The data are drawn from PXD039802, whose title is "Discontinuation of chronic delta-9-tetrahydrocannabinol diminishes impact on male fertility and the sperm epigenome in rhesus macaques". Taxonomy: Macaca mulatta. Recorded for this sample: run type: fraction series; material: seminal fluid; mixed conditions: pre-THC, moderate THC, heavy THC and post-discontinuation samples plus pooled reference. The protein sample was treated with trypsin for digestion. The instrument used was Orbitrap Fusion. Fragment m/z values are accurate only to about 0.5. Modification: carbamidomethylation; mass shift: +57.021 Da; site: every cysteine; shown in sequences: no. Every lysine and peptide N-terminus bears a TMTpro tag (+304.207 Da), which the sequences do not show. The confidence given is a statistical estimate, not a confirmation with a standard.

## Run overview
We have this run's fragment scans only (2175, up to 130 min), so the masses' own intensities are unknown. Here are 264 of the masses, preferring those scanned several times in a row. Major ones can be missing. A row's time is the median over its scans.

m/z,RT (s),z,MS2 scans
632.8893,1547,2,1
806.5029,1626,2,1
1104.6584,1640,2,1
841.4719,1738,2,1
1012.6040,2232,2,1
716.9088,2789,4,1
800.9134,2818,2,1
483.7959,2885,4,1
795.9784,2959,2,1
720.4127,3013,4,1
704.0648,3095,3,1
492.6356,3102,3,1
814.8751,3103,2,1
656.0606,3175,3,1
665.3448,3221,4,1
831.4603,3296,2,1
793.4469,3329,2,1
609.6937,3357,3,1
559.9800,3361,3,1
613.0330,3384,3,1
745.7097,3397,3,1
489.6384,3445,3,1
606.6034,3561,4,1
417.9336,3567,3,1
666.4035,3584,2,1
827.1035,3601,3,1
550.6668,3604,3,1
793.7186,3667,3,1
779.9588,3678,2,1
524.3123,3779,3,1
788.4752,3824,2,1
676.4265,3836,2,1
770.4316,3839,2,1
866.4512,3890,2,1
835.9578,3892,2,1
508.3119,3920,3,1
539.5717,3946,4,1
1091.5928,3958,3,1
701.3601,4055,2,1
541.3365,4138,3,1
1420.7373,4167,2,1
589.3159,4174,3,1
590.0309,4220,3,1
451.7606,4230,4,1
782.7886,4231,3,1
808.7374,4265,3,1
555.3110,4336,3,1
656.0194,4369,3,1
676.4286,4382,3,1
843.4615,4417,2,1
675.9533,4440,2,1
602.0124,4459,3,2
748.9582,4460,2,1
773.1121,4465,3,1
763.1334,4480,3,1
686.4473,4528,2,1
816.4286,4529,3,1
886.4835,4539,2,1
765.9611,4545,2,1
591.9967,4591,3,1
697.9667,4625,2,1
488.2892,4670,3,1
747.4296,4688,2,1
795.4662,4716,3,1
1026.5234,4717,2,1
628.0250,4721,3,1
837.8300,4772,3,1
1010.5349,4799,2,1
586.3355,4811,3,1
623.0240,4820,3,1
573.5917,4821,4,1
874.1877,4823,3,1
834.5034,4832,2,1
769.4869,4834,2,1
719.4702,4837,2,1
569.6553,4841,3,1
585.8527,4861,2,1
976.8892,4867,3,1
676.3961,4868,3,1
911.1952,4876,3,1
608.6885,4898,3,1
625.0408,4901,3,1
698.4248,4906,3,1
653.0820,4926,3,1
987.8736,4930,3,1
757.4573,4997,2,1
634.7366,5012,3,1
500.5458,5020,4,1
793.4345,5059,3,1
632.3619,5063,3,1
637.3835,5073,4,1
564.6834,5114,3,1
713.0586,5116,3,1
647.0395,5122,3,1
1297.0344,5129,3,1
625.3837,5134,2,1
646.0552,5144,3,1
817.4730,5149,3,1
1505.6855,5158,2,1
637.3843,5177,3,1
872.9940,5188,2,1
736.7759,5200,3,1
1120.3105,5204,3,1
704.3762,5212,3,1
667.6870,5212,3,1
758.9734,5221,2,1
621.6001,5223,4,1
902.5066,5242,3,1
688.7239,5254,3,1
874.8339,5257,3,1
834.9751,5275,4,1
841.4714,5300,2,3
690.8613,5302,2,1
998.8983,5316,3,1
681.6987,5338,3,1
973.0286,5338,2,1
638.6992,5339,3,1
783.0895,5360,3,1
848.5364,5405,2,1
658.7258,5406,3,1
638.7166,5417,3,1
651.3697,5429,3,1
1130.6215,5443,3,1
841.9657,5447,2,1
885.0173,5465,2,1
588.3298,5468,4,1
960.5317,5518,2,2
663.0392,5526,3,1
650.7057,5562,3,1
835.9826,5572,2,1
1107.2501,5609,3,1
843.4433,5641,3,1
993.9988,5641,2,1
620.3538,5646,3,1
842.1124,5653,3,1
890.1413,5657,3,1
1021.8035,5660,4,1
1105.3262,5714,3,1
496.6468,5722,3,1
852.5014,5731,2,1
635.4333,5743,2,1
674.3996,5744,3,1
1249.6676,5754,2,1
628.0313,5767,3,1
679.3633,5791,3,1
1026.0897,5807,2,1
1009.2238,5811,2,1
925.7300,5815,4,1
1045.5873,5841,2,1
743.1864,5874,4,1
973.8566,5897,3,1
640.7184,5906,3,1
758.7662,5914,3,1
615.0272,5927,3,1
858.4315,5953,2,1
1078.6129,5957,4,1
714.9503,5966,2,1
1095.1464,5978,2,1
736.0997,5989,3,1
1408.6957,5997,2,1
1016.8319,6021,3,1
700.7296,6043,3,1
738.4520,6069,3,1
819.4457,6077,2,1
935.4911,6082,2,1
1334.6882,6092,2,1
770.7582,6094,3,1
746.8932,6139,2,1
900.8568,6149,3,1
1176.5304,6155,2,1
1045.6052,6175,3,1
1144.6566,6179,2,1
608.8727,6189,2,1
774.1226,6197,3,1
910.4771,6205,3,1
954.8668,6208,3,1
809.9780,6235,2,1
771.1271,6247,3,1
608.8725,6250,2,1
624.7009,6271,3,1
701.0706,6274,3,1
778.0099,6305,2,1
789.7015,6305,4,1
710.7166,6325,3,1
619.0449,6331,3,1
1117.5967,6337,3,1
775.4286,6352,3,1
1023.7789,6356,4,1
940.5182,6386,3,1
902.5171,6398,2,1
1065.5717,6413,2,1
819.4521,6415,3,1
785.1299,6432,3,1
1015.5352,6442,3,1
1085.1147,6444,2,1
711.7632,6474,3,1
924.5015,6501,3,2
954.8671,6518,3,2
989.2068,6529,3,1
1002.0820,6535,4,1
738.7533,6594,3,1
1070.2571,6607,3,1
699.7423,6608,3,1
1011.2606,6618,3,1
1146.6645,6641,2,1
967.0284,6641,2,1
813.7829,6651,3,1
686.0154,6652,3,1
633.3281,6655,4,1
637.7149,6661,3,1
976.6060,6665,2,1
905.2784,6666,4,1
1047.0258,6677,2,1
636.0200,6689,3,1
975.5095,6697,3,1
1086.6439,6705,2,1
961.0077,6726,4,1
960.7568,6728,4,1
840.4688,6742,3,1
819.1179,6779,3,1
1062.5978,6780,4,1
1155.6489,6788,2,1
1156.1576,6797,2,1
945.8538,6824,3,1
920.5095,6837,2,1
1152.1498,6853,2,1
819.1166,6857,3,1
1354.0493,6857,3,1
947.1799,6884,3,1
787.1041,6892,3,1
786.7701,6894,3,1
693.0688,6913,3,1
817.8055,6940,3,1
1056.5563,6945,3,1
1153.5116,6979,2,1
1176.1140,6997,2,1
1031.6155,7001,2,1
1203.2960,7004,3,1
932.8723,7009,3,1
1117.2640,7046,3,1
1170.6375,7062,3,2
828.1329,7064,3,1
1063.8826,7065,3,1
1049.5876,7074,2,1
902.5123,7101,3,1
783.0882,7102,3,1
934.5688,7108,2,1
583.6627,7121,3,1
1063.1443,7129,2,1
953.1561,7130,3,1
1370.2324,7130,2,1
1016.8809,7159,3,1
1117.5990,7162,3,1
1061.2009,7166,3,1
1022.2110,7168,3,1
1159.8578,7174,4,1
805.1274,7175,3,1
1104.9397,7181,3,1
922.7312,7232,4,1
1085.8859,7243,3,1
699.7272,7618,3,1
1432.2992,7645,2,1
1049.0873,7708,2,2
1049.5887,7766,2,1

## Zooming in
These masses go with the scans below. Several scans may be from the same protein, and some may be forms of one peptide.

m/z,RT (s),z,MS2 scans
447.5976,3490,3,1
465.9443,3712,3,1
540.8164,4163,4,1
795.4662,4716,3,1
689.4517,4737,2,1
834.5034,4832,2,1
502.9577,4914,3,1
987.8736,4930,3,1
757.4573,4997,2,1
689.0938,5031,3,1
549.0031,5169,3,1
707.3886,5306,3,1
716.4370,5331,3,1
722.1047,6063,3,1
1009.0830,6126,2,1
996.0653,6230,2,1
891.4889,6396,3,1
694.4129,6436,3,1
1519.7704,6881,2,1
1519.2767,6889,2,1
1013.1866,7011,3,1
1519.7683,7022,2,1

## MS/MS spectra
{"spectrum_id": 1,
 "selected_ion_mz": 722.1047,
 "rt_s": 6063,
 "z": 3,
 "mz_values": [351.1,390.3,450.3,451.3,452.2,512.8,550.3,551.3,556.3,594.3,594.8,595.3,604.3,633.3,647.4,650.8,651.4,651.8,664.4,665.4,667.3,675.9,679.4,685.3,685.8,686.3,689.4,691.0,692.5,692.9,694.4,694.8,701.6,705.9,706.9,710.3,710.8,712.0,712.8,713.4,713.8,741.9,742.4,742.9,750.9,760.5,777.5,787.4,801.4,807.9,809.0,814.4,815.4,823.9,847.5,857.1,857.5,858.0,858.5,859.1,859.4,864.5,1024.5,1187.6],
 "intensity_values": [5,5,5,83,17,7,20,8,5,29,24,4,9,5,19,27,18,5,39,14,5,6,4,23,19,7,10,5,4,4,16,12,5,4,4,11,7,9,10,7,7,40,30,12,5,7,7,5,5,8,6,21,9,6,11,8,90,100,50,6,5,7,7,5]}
Peaks accounted for:
858.0 b13²⁺
451.3 y1
741.9 b11-H2O²⁺
664.4 y3
594.3 b8²⁺
650.8 b9²⁺
685.3 b10-H2O²⁺
814.4 b5
550.3 y2
647.4 y3-NH3
452.2 y1 13C
694.4 b10²⁺
665.4 y3 13C
847.5 y5-NH3
815.4 b5 13C
604.3 b3
807.9 b12²⁺
551.3 y2 13C
864.5 y5
1024.5 b7
760.5 y4-NH3
512.8 b7²⁺
777.5 y4
675.9 y9²⁺
750.9 b11²⁺
1187.6 b8
Top candidate: GQNPLPLYLSLNVK
Assignment confidence: 0.99
Could also be: nothing close

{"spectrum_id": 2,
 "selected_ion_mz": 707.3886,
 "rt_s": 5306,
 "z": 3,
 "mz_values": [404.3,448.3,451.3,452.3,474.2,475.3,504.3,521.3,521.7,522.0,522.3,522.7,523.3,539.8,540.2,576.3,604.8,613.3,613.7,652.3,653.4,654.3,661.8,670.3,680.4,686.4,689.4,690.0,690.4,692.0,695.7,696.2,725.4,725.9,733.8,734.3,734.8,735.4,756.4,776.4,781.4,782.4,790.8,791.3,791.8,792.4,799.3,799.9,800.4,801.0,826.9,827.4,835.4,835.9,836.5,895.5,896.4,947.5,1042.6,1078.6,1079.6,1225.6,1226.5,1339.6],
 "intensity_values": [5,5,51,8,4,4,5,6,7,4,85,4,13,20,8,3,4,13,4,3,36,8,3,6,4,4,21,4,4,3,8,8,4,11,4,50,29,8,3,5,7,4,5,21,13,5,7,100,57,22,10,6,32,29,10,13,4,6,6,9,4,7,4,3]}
Peaks accounted for:
799.9 b12²⁺
522.3 y2
451.3 y1
734.3 b11²⁺
653.4 y3
835.4 b13²⁺
791.3 b12-H2O²⁺ or b12-NH3²⁺
689.4 b4
539.8 b8²⁺
613.3 b9²⁺
895.5 y5
826.9 b13-H2O²⁺ or b13-NH3²⁺
1078.6 b8
654.3 y3 13C
452.3 y1 13C
781.4 y4
1225.6 b9
947.5 b7
670.3 b10²⁺
1042.6 y6
448.3 y5²⁺
504.3 y2-H2O
404.3 b1
776.4 b5
1079.6 b8 13C
475.3 b2
896.4 y5 13C
1226.5 b9 13C
782.4 y4 13C
474.2 b7²⁺
725.4 b11-H2O²⁺
576.3 b3
1339.6 b10
Top candidate: VATISGNMFNQMAK
Assignment confidence: 0.99
Could also be: nothing close

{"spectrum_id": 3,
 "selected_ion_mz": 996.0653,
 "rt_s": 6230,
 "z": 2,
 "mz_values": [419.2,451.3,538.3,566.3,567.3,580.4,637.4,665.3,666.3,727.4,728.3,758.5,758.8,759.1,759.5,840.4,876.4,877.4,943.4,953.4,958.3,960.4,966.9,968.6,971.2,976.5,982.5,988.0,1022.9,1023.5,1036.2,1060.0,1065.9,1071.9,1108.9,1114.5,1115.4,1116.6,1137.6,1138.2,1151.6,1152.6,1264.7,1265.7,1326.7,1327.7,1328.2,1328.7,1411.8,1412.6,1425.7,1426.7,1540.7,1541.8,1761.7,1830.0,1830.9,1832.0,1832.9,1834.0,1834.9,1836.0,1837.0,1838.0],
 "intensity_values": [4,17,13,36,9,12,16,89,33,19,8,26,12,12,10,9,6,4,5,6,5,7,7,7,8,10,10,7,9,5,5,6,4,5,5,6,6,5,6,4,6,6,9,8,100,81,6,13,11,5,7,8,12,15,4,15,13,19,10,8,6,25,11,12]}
Peaks accounted for:
1326.7 y8
665.3 b4
1327.7 y8 13C
566.3 b3
666.3 b4 13C
727.4 y3
451.3 y1
637.4 a4
538.3 a3
580.4 y2
1540.7 b11
1411.8 b10
567.3 b3 13C
1264.7 b9
840.4 y4
1265.7 b9 13C
728.3 y3 13C
1425.7 y9
968.6 y5
1151.6 b8
876.4 b6
1023.5 b7
1412.6 b10 13C
419.2 b2
877.4 b6 13C
Top candidate: GGFVPNFQLFEK
Assignment confidence: 0.99
Could also be: nothing close

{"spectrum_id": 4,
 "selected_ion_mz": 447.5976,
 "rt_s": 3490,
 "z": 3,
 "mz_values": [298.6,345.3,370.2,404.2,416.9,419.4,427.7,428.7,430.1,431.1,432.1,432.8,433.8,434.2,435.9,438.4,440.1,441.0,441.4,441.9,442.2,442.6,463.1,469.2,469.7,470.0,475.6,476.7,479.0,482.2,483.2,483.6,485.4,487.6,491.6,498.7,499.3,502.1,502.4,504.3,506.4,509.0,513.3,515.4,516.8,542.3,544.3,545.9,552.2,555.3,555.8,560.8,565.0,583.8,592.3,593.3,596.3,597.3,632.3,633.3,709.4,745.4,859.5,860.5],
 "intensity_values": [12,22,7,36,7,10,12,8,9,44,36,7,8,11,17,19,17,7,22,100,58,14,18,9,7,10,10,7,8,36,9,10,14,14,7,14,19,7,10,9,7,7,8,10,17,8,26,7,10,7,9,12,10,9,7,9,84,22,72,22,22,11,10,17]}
Peaks accounted for:
441.9 p-H2O³⁺
596.3 y5
632.3 b3
404.2 b1
482.2 y4
709.4 y6
633.3 b3 13C
597.3 y5 13C
345.3 y3
498.7 b6²⁺
298.6 y5²⁺
745.4 b4
859.5 b5
555.8 b7²⁺
483.2 y4 13C
583.8 b8²⁺
469.2 y8²⁺
Top candidate: VPMINHLGR
Assignment confidence: 0.99
Could also be: nothing close

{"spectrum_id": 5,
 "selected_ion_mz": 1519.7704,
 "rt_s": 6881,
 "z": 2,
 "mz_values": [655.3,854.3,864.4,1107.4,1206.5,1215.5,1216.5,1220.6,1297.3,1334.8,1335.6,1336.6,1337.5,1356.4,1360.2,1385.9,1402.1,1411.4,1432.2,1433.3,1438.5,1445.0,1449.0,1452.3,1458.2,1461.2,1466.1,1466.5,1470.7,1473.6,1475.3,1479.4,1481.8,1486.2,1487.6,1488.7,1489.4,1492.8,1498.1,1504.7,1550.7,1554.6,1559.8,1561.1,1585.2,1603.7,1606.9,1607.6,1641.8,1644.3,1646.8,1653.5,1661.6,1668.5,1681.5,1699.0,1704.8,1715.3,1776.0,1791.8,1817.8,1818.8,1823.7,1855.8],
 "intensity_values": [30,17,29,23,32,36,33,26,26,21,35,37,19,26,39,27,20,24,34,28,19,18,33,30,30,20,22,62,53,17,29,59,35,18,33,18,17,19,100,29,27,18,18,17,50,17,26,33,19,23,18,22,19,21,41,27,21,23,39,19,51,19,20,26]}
Peaks accounted for:
1215.5 y8
1216.5 y8 13C
655.3 y3
864.4 b4
1550.7 b10
1220.6 b7
1107.4 b6
1334.8 b8
1704.8 y13
1823.7 b13
854.3 y5
1603.7 y12
Top candidate: LEWMGWINTDTGN[+0.9840]PTYAQGFK
Assignment confidence: 0.85
Could also be: other - 0.15

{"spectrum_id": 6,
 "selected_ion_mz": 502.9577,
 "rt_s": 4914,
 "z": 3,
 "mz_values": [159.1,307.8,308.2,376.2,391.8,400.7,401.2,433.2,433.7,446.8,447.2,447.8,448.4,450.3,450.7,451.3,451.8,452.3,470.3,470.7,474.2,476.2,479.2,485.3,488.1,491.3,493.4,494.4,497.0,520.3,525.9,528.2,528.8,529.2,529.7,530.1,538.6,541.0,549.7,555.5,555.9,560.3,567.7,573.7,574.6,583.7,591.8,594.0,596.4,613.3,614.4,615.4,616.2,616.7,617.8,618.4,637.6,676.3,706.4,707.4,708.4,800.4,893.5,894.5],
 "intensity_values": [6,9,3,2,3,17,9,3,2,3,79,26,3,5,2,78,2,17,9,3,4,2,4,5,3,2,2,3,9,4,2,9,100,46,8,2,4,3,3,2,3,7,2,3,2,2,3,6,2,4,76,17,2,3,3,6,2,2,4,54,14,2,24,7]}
Peaks accounted for:
528.8 b6²⁺
447.2 b5²⁺
451.3 y1
614.4 y2
707.4 b4
893.5 b5
615.4 y2 13C
400.7 y3²⁺
708.4 b4 13C
307.8 y2²⁺
497.0 p-H2O³⁺
894.5 b5 13C
560.3 b3
159.1 Imm-W
474.2 y4²⁺
596.4 y2-H2O
376.2 b1
800.4 y3
Top candidate: APSFWYK
Assignment confidence: 0.99
Could also be: nothing close

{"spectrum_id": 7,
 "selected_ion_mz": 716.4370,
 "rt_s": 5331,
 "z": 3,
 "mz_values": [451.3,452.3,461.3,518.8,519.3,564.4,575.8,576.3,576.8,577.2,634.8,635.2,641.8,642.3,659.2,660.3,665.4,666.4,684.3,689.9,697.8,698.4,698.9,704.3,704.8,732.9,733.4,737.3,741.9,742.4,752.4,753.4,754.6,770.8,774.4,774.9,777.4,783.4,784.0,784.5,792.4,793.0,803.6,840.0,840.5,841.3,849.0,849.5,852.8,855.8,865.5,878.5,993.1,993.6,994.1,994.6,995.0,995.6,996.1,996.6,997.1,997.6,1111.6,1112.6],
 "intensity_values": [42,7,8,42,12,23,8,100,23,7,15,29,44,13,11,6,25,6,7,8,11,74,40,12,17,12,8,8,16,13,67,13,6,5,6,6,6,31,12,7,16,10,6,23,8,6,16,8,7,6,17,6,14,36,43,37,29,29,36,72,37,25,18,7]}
Peaks accounted for:
576.3 b5²⁺
698.4 b7²⁺
996.6 y6
752.4 y4
641.8 b6²⁺
451.3 y1
518.8 b4²⁺
783.4 b9-H2O²⁺
665.4 y3
564.4 y2
840.0 b10-H2O²⁺
1111.6 y7
865.5 y5
792.4 b9²⁺
741.9 b8²⁺
849.0 b10²⁺
753.4 y4 13C
732.9 b8-H2O²⁺
461.3 b3²⁺
1112.6 y7 13C
452.3 y1 13C
666.4 y3 13C
Top candidate: KALDDMISTLK
Assignment confidence: 0.99
Could also be: nothing close

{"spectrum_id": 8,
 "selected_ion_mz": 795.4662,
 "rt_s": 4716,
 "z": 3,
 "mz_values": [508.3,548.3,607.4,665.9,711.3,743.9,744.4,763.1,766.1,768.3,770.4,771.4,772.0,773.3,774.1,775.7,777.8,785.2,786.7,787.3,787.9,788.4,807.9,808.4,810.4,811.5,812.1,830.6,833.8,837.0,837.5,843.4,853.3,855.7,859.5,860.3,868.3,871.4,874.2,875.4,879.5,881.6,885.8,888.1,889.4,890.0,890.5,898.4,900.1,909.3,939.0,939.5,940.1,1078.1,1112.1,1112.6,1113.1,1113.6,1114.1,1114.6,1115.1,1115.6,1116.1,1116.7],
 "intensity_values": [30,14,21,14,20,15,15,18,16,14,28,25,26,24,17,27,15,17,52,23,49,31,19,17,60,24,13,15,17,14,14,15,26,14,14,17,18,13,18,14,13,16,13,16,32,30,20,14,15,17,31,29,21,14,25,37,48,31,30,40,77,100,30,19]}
Peaks accounted for:
810.4 b4
889.4 b9²⁺
788.4 y8²⁺
939.0 b10²⁺
508.3 y2
770.4 y4
811.5 b4 13C
607.4 y3
711.3 b3
807.9 b8²⁺
743.9 b7²⁺
548.3 b2
665.9 y6²⁺
837.5 y9²⁺
898.4 y5
Top candidate: NEYVPFKQYVGK
Assignment confidence: 0.99
Could also be: nothing close

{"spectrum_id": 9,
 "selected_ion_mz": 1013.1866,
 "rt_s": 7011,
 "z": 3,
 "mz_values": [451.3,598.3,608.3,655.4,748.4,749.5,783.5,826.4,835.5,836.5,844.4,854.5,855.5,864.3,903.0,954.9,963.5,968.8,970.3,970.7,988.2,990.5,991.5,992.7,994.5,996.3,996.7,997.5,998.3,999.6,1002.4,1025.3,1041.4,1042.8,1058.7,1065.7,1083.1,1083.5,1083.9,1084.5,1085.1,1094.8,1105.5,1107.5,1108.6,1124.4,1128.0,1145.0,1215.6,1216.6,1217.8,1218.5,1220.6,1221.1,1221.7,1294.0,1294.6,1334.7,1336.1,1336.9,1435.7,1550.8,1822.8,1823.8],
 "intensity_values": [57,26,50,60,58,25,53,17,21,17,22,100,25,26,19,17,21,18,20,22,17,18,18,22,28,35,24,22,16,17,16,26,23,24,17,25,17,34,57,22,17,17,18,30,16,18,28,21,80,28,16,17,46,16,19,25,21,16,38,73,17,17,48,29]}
Compared with scan 5, this peptide measures about 0.99 Da lighter. The peaks in common include that scan's b4, b6, b8, b10, y3, y5 and y8.
Peaks accounted for:
854.5 y5
1215.6 y8
655.4 y3
451.3 y1
783.5 y4
608.3 y8²⁺
1822.8 b13
1220.6 b7 or b19²⁺
1083.5 b16-H2O²⁺
1107.5 b6
1823.8 b13 13C
1216.6 y8 13C
1128.0 b17²⁺
598.3 y2
864.3 b4
855.5 y5 13C
1294.0 b20²⁺
903.0 b13-H2O²⁺
826.4 b11²⁺
1435.7 b9
1550.8 b10
1108.6 b6 13C
1334.7 b8
Top candidate: LEWMGWINTDTGNPTYAQGFK
Assignment confidence: 0.99
Could also be: nothing close

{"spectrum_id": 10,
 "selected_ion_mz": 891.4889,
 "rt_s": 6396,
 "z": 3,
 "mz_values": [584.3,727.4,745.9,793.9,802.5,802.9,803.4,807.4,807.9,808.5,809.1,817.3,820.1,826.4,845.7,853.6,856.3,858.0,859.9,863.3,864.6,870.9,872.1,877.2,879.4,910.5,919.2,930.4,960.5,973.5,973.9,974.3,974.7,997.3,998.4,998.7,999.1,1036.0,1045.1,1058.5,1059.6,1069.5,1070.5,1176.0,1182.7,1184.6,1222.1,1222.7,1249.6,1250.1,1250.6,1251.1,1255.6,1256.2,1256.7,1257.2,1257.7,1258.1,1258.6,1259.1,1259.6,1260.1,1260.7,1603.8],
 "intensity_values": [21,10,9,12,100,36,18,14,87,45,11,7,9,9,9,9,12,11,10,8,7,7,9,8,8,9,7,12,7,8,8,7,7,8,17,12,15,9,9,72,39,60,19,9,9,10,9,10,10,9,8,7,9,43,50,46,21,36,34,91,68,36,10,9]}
Peaks accounted for:
802.5 y10²⁺
807.9 b9²⁺
1058.5 y8
1069.5 b7
1059.6 y8 13C
584.3 y4
1070.5 b7 13C
856.3 b10²⁺
930.4 b11²⁺
727.4 b4
859.9 y11²⁺
1249.6 b16²⁺
745.9 y9²⁺
1036.0 b13-H2O²⁺
826.4 b5
1603.8 y10
1045.1 b13²⁺
1176.0 b15²⁺
1182.7 b8
973.5 y13²⁺
Top candidate: SSFTVQDLKPFTEYVFR
Assignment confidence: 0.99
Could also be: nothing close

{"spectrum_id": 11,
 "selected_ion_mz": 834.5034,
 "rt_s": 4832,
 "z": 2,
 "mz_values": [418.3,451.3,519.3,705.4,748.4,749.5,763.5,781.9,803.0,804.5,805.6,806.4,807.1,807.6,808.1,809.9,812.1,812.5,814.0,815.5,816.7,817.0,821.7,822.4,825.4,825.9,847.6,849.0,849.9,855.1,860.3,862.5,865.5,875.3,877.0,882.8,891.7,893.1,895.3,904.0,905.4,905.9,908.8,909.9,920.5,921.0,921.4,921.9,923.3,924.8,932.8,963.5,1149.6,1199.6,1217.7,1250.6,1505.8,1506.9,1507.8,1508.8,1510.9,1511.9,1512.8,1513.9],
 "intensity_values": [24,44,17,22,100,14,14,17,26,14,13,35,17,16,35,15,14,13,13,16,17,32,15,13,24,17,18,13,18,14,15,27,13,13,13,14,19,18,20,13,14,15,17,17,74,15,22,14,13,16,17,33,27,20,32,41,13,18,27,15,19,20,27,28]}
Peaks accounted for:
748.4 y4
920.5 b5
451.3 y1
1250.6 y8
806.4 b4
963.5 y6
1217.7 b8
862.5 y5
1149.6 y7
825.4 p-H2O²⁺
418.3 b1
705.4 b3
1199.6 b8-H2O
519.3 b2
749.5 y4 13C
Top candidate: LTWTNPSIK
Assignment confidence: 0.99
Could also be: nothing close

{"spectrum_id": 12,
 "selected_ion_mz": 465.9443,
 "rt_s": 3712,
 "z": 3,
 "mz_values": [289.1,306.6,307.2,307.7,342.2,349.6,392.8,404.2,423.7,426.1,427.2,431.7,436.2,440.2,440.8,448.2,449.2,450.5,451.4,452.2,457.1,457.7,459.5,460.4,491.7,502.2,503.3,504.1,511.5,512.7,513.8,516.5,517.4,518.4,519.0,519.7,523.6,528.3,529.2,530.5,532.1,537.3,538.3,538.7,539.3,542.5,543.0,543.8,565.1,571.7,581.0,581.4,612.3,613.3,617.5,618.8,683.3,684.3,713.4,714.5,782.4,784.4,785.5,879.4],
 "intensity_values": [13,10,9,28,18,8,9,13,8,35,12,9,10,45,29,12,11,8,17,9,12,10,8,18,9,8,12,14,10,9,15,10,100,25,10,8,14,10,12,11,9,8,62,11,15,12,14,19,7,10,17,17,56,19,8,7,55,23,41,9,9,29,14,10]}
Peaks accounted for:
517.4 b2
612.3 y4
683.3 y5
440.2 y7²⁺
713.4 b4
426.1 y3
784.4 b5
518.4 b2 13C
684.3 y5 13C
613.3 y4 13C
342.2 y5²⁺
785.5 b5 13C
404.2 b1
289.1 y2
427.2 y3 13C
879.4 y7
306.6 y4²⁺
782.4 y6
714.5 b4 13C
392.8 b5²⁺
Top candidate: VLPVAWHNR
Assignment confidence: 0.99
Could also be: nothing close

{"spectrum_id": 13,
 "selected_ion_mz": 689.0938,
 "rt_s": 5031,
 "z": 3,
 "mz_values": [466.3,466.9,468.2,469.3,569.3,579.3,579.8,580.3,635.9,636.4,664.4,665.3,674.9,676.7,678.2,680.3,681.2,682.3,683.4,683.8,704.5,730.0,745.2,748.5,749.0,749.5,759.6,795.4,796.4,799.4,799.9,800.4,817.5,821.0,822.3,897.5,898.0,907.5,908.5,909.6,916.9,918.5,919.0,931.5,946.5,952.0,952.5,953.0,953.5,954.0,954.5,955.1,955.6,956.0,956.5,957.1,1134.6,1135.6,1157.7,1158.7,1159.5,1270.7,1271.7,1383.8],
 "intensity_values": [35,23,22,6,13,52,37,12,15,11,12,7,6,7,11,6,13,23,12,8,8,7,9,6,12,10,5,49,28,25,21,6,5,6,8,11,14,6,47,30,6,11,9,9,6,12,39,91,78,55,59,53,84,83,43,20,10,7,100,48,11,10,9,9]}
Peaks accounted for:
1157.7 y7
579.3 y7²⁺
795.4 b4
1158.7 y7 13C
908.5 b5
466.3 y5²⁺
909.6 b5 13C
796.4 b4 13C
682.3 b3
468.2 b1
799.9 y11²⁺
635.9 y8²⁺
898.0 b10²⁺
569.3 b2
749.0 y10²⁺
683.4 b3 13C
664.4 b3-H2O
1270.7 y8
1134.6 b7
1271.7 y8 13C
931.5 y5
1383.8 y9
704.5 y3
1135.6 b7 13C
946.5 b11²⁺
469.3 b1 13C
817.5 y4
Top candidate: YTIIIPENLKPR
Assignment confidence: 0.99
Could also be: nothing close

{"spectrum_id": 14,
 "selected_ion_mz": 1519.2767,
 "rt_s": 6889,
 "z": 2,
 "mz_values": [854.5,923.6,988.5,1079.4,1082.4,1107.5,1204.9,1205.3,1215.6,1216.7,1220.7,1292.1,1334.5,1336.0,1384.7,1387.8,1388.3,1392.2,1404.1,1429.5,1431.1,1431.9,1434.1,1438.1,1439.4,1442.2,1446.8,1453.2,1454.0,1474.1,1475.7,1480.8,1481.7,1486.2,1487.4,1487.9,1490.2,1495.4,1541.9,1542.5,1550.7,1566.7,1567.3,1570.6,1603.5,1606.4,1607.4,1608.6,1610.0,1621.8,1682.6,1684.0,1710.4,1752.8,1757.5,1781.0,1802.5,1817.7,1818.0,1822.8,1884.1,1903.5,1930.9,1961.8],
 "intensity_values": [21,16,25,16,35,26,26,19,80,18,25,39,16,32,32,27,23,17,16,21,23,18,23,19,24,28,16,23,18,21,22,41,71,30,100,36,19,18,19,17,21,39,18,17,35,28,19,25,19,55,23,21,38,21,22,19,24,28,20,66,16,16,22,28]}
Same neutral mass as scan 9, in a different charge state, but 2 min earlier. The peaks in common include that scan's b6, b8, b10, b13, y5 and y8.
Peaks accounted for:
1215.6 y8
1822.8 b13
1487.9 y11
1817.7 y14
1107.5 b6
1220.7 b7
1930.9 y15
1550.7 b10
854.5 y5
1216.7 y8 13C
1334.5 b8
Top candidate: LEWMGWINTDTGNPTYAQGFK
Assignment confidence: 0.90
Could also be: nothing close

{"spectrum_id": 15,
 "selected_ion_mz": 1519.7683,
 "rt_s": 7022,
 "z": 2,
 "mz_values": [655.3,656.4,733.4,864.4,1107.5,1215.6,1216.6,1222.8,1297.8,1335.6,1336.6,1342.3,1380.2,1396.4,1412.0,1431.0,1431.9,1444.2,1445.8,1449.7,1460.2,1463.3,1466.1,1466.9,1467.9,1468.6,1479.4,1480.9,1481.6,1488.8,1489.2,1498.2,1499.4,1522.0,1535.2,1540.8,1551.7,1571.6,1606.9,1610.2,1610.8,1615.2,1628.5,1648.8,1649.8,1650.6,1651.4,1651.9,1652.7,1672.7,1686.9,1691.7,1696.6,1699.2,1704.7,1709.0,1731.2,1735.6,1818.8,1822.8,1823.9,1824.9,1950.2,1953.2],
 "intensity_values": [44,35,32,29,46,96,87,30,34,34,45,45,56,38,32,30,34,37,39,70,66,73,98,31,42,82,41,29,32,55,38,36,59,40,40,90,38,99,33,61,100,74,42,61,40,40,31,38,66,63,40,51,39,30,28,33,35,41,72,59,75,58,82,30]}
The same precursor as scan 5, but 2 min later. Shared peaks include that scan's b4, b6, b13, y3, y8 and y13.
Peaks accounted for:
1215.6 y8
1216.6 y8 13C
1823.9 b13
1818.8 y14
1824.9 b13 13C
1488.8 y11
1107.5 b6
655.3 y3
1651.9 b11
733.4 b3
864.4 b4
1704.7 y13
Top candidate: LEWMGWINTDTGN[+0.9840]PTYAQGFK
Assignment confidence: 0.55
Could also be: LEWMGWINTDTGNPTYAQ[+0.9840]GFK - 0.25; LEWMGWIN[+0.9840]TDTGNPTYAQGFK - 0.10; other - 0.10

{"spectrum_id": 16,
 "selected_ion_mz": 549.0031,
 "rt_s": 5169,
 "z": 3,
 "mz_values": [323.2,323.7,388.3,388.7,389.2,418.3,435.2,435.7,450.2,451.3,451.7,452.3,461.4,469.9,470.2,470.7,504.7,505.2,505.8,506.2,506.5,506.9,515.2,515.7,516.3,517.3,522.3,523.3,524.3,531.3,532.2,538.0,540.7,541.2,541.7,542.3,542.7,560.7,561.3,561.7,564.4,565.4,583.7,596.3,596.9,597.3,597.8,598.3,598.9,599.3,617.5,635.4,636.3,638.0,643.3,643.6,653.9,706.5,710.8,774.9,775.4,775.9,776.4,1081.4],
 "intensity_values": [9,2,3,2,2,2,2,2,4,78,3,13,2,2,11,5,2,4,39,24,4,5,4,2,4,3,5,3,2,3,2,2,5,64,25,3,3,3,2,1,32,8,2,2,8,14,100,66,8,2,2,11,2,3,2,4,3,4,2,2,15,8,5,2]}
Peaks accounted for:
597.8 b8²⁺
451.3 y1
541.2 b7²⁺
505.8 b6²⁺
564.4 y2
635.4 y3
470.2 b5²⁺
565.4 y2 13C
515.2 b2-NH3
706.5 y4
1081.4 b7
636.3 y3 13C
Top candidate: VQPFYAALK
Assignment confidence: 0.99
Could also be: nothing close

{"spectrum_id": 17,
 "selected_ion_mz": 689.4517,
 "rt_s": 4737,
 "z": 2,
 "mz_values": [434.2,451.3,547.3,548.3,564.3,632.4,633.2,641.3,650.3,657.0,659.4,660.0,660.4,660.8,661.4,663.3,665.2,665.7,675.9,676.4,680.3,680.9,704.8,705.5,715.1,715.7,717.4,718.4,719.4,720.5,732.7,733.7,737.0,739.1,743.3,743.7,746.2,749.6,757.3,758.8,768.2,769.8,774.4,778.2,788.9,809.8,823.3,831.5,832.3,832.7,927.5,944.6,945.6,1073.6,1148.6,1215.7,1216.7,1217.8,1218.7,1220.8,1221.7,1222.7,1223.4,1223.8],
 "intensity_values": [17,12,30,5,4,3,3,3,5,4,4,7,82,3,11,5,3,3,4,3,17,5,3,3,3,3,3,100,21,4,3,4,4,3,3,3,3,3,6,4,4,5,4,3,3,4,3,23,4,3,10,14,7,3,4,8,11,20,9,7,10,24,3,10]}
Peaks accounted for:
718.4 y4
660.4 b3
547.3 b2
831.5 y5
719.4 y4 13C
680.3 p-H2O²⁺
434.2 b1
944.6 y6
451.3 y1
927.5 b6
945.6 y6 13C
548.3 b2 13C
564.3 y2
632.4 a3
Top candidate: EILPGLK
Assignment confidence: 0.99
Could also be: nothing close

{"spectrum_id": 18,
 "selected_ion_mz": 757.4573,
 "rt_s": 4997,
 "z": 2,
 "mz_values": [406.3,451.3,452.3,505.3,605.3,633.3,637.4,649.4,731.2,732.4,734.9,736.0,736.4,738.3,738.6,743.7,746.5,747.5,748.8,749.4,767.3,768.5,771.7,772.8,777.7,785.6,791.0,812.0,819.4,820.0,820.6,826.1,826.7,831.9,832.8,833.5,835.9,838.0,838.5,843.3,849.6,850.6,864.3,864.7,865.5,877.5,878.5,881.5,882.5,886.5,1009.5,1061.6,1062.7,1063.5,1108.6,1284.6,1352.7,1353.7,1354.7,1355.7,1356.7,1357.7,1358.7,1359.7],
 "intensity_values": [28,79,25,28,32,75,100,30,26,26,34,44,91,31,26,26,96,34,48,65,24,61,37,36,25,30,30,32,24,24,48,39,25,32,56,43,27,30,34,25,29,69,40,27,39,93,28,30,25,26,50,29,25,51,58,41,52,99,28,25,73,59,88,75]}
Peaks accounted for:
637.4 y2
746.5 b4
877.5 b5
451.3 y1
633.3 b3
768.5 y3
1108.6 y6
1063.5 b6
1009.5 y5
747.5 b4 13C
605.3 a3
881.5 y4
406.3 b1
505.3 b2
878.5 b5 13C
452.3 y1 13C
Top candidate: TVQLMWK
Assignment confidence: 0.99
Could also be: nothing close

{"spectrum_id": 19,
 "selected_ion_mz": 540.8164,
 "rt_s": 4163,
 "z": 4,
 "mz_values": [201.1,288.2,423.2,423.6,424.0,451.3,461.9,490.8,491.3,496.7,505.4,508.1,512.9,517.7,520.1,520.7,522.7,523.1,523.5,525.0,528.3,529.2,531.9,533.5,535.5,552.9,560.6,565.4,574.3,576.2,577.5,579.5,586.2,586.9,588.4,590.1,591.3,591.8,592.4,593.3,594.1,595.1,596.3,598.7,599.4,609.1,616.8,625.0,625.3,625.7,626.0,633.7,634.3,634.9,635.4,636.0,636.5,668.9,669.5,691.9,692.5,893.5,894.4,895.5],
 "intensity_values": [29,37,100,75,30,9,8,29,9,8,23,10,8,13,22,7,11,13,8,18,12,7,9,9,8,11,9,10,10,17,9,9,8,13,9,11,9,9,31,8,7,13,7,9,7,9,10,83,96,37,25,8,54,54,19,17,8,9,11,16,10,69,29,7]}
Peaks accounted for:
423.2 y8³⁺
625.3 b11³⁺ or y8-H2O²⁺
893.5 b5
634.3 y8²⁺
288.2 y2
592.4 b3
894.4 b5 13C
505.4 b2
691.9 y9²⁺
552.9 y11³⁺
574.3 b3-H2O
586.2 y7²⁺
461.9 y9³⁺
593.3 b3 13C
Top candidate: SISWDPVKVHDIR
Assignment confidence: 0.98
Could also be: nothing close

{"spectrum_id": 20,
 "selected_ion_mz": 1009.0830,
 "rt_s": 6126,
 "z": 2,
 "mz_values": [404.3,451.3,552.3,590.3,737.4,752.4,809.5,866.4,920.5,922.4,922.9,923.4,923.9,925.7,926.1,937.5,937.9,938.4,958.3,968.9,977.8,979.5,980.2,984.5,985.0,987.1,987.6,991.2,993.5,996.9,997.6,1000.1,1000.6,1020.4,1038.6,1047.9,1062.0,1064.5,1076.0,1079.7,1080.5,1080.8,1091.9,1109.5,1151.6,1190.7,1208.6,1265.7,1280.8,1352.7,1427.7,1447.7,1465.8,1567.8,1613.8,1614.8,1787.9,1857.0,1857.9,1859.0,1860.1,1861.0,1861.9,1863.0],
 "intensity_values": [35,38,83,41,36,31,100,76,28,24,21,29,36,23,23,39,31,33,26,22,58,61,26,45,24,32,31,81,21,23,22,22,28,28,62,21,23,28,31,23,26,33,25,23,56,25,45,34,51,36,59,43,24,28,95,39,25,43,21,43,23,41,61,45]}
Peaks accounted for:
809.5 y5
1613.8 y11
552.3 y2
866.4 b4
1038.6 y7
979.5 b5
1427.7 y10
1151.6 y8
1280.8 y9
1208.6 b7
1447.7 b10-H2O
590.3 b2
1614.8 y11 13C
937.5 y6
451.3 y1
1352.7 b9
737.4 b3
404.3 b1
1265.7 b8
752.4 y4
920.5 y6-NH3
1080.5 b6
1190.7 b7-H2O
1465.8 b10
1000.1 p-H2O²⁺
Top candidate: VWFELTQGSITK
Assignment confidence: 0.99
Could also be: nothing close

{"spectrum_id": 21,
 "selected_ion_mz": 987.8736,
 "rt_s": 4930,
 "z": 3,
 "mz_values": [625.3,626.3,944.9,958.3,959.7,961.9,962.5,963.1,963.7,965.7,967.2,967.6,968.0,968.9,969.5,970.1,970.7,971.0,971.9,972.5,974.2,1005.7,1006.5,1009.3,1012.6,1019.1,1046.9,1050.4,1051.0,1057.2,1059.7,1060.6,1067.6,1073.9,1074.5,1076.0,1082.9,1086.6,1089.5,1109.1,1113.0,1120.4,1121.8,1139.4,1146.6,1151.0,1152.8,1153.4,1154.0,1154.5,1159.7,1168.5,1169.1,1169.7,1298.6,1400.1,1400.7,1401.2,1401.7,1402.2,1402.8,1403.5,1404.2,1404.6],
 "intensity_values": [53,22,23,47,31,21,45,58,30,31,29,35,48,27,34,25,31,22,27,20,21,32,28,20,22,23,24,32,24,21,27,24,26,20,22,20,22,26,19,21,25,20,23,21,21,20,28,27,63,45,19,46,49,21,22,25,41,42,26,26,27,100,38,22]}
Peaks accounted for:
625.3 y6
1169.1 b15²⁺
1005.7 y14²⁺
1298.6 b10
626.3 y6 13C
Top candidate: ASQSVSSYLAWYQQKPGQAPR with an M+1 precursor
Assignment confidence: 0.30
Could also be: other - 0.70

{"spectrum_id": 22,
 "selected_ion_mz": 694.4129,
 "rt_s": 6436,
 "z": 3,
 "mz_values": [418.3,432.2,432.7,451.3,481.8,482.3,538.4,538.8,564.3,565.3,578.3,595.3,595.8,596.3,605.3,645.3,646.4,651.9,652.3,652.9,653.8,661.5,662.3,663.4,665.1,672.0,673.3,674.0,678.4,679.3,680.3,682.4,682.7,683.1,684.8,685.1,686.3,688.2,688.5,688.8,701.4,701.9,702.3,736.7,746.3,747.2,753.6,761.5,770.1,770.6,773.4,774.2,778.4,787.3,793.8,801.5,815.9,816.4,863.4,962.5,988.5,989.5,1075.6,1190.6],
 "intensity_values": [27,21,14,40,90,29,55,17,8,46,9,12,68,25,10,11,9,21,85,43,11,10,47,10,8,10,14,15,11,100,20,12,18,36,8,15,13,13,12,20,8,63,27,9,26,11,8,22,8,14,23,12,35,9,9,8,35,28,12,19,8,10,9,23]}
Peaks accounted for:
679.3 y3
481.8 b6²⁺
652.3 b9²⁺
595.8 b8²⁺
701.9 b10²⁺
538.4 b7²⁺
662.3 y3-NH3
565.3 y2
451.3 y1
778.4 y4
815.9 b12²⁺
418.3 b1
1190.6 b8
680.3 y3 13C
962.5 b6
863.4 b5
688.5 p-H2O³⁺
678.4 b3
645.3 y9²⁺
989.5 y6-NH3
663.4 y3-NH3 13C
1075.6 b7
988.5 y6-H2O
Top candidate: IPYNAVLDLVNNK
Assignment confidence: 0.99
Could also be: nothing close

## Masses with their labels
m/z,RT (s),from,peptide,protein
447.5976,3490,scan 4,VPMINHLGR,Alpha-1-antitrypsin (A0A5F8ANV5)
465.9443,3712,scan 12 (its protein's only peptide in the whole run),VLPVAWHNR,MFGE8 (rests on one peptide)
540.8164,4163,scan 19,SISWDPVKVHDIR,GPX5
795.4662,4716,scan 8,NEYVPFKQYVGK,GPX5
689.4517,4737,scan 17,EILPGLK,GPX5
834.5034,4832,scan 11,LTWTNPSIK,IL6ST
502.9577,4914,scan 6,APSFWYK,IL6ST
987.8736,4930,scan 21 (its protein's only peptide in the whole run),ASQSVSSYLAWYQQKPGQAPR with an M+1 precursor (only a guess),"Ig-like domain-containing protein (F7A8G3), if the peptide is right (rests on one peptide)"
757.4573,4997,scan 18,TVQLMWK,IL6ST
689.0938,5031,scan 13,YTIIIPENLKPR,Cytoplasmic aconitate hydratase (G7NFP3)
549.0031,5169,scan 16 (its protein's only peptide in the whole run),VQPFYAALK,BBOX1 (rests on one peptide)
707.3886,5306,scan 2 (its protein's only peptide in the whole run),VATISGNMFNQMAK,CLN5 (rests on one peptide)
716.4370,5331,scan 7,KALDDMISTLK,CCT3
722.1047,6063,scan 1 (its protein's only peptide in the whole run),GQNPLPLYLSLNVK,Phospholipase A2 (G7MWY4) (rests on one peptide)
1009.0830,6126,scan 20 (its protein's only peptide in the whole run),VWFELTQGSITK,MMRN2 (rests on one peptide)
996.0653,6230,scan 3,GGFVPNFQLFEK,GPX5
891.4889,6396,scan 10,SSFTVQDLKPFTEYVFR,IL6ST
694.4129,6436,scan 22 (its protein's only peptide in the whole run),IPYNAVLDLVNNK,QSOX2 (rests on one peptide)
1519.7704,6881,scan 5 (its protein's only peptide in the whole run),LEWMGWINTDTGN[+0.9840]PTYAQGFK,IGHV7-114 (rests on one peptide)
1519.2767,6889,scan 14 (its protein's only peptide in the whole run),LEWMGWINTDTGNPTYAQGFK,IGHV7-114 (rests on one peptide)
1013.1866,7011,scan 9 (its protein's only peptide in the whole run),LEWMGWINTDTGNPTYAQGFK,IGHV7-114 (rests on one peptide)
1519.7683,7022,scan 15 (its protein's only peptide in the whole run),LEWMGWINTDTGN[+0.9840]PTYAQGFK (site uncertain),IGHV7-114 (rests on one peptide)

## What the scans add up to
- Scans 3, 8, 17 and 19: 4 peptides of Glutathione peroxidase (GPX5, F6Q074). These scans cover residues 51-62, 114-120, 126-137 and 168-180 of its 221 residues.
- Scans 6, 10, 11 and 18: 4 peptides of Interleukin-6 receptor subunit beta (IL6ST, F7FXB6). These scans cover residues 266-274, 306-322, 353-359 and 370-376 of its 942 residues.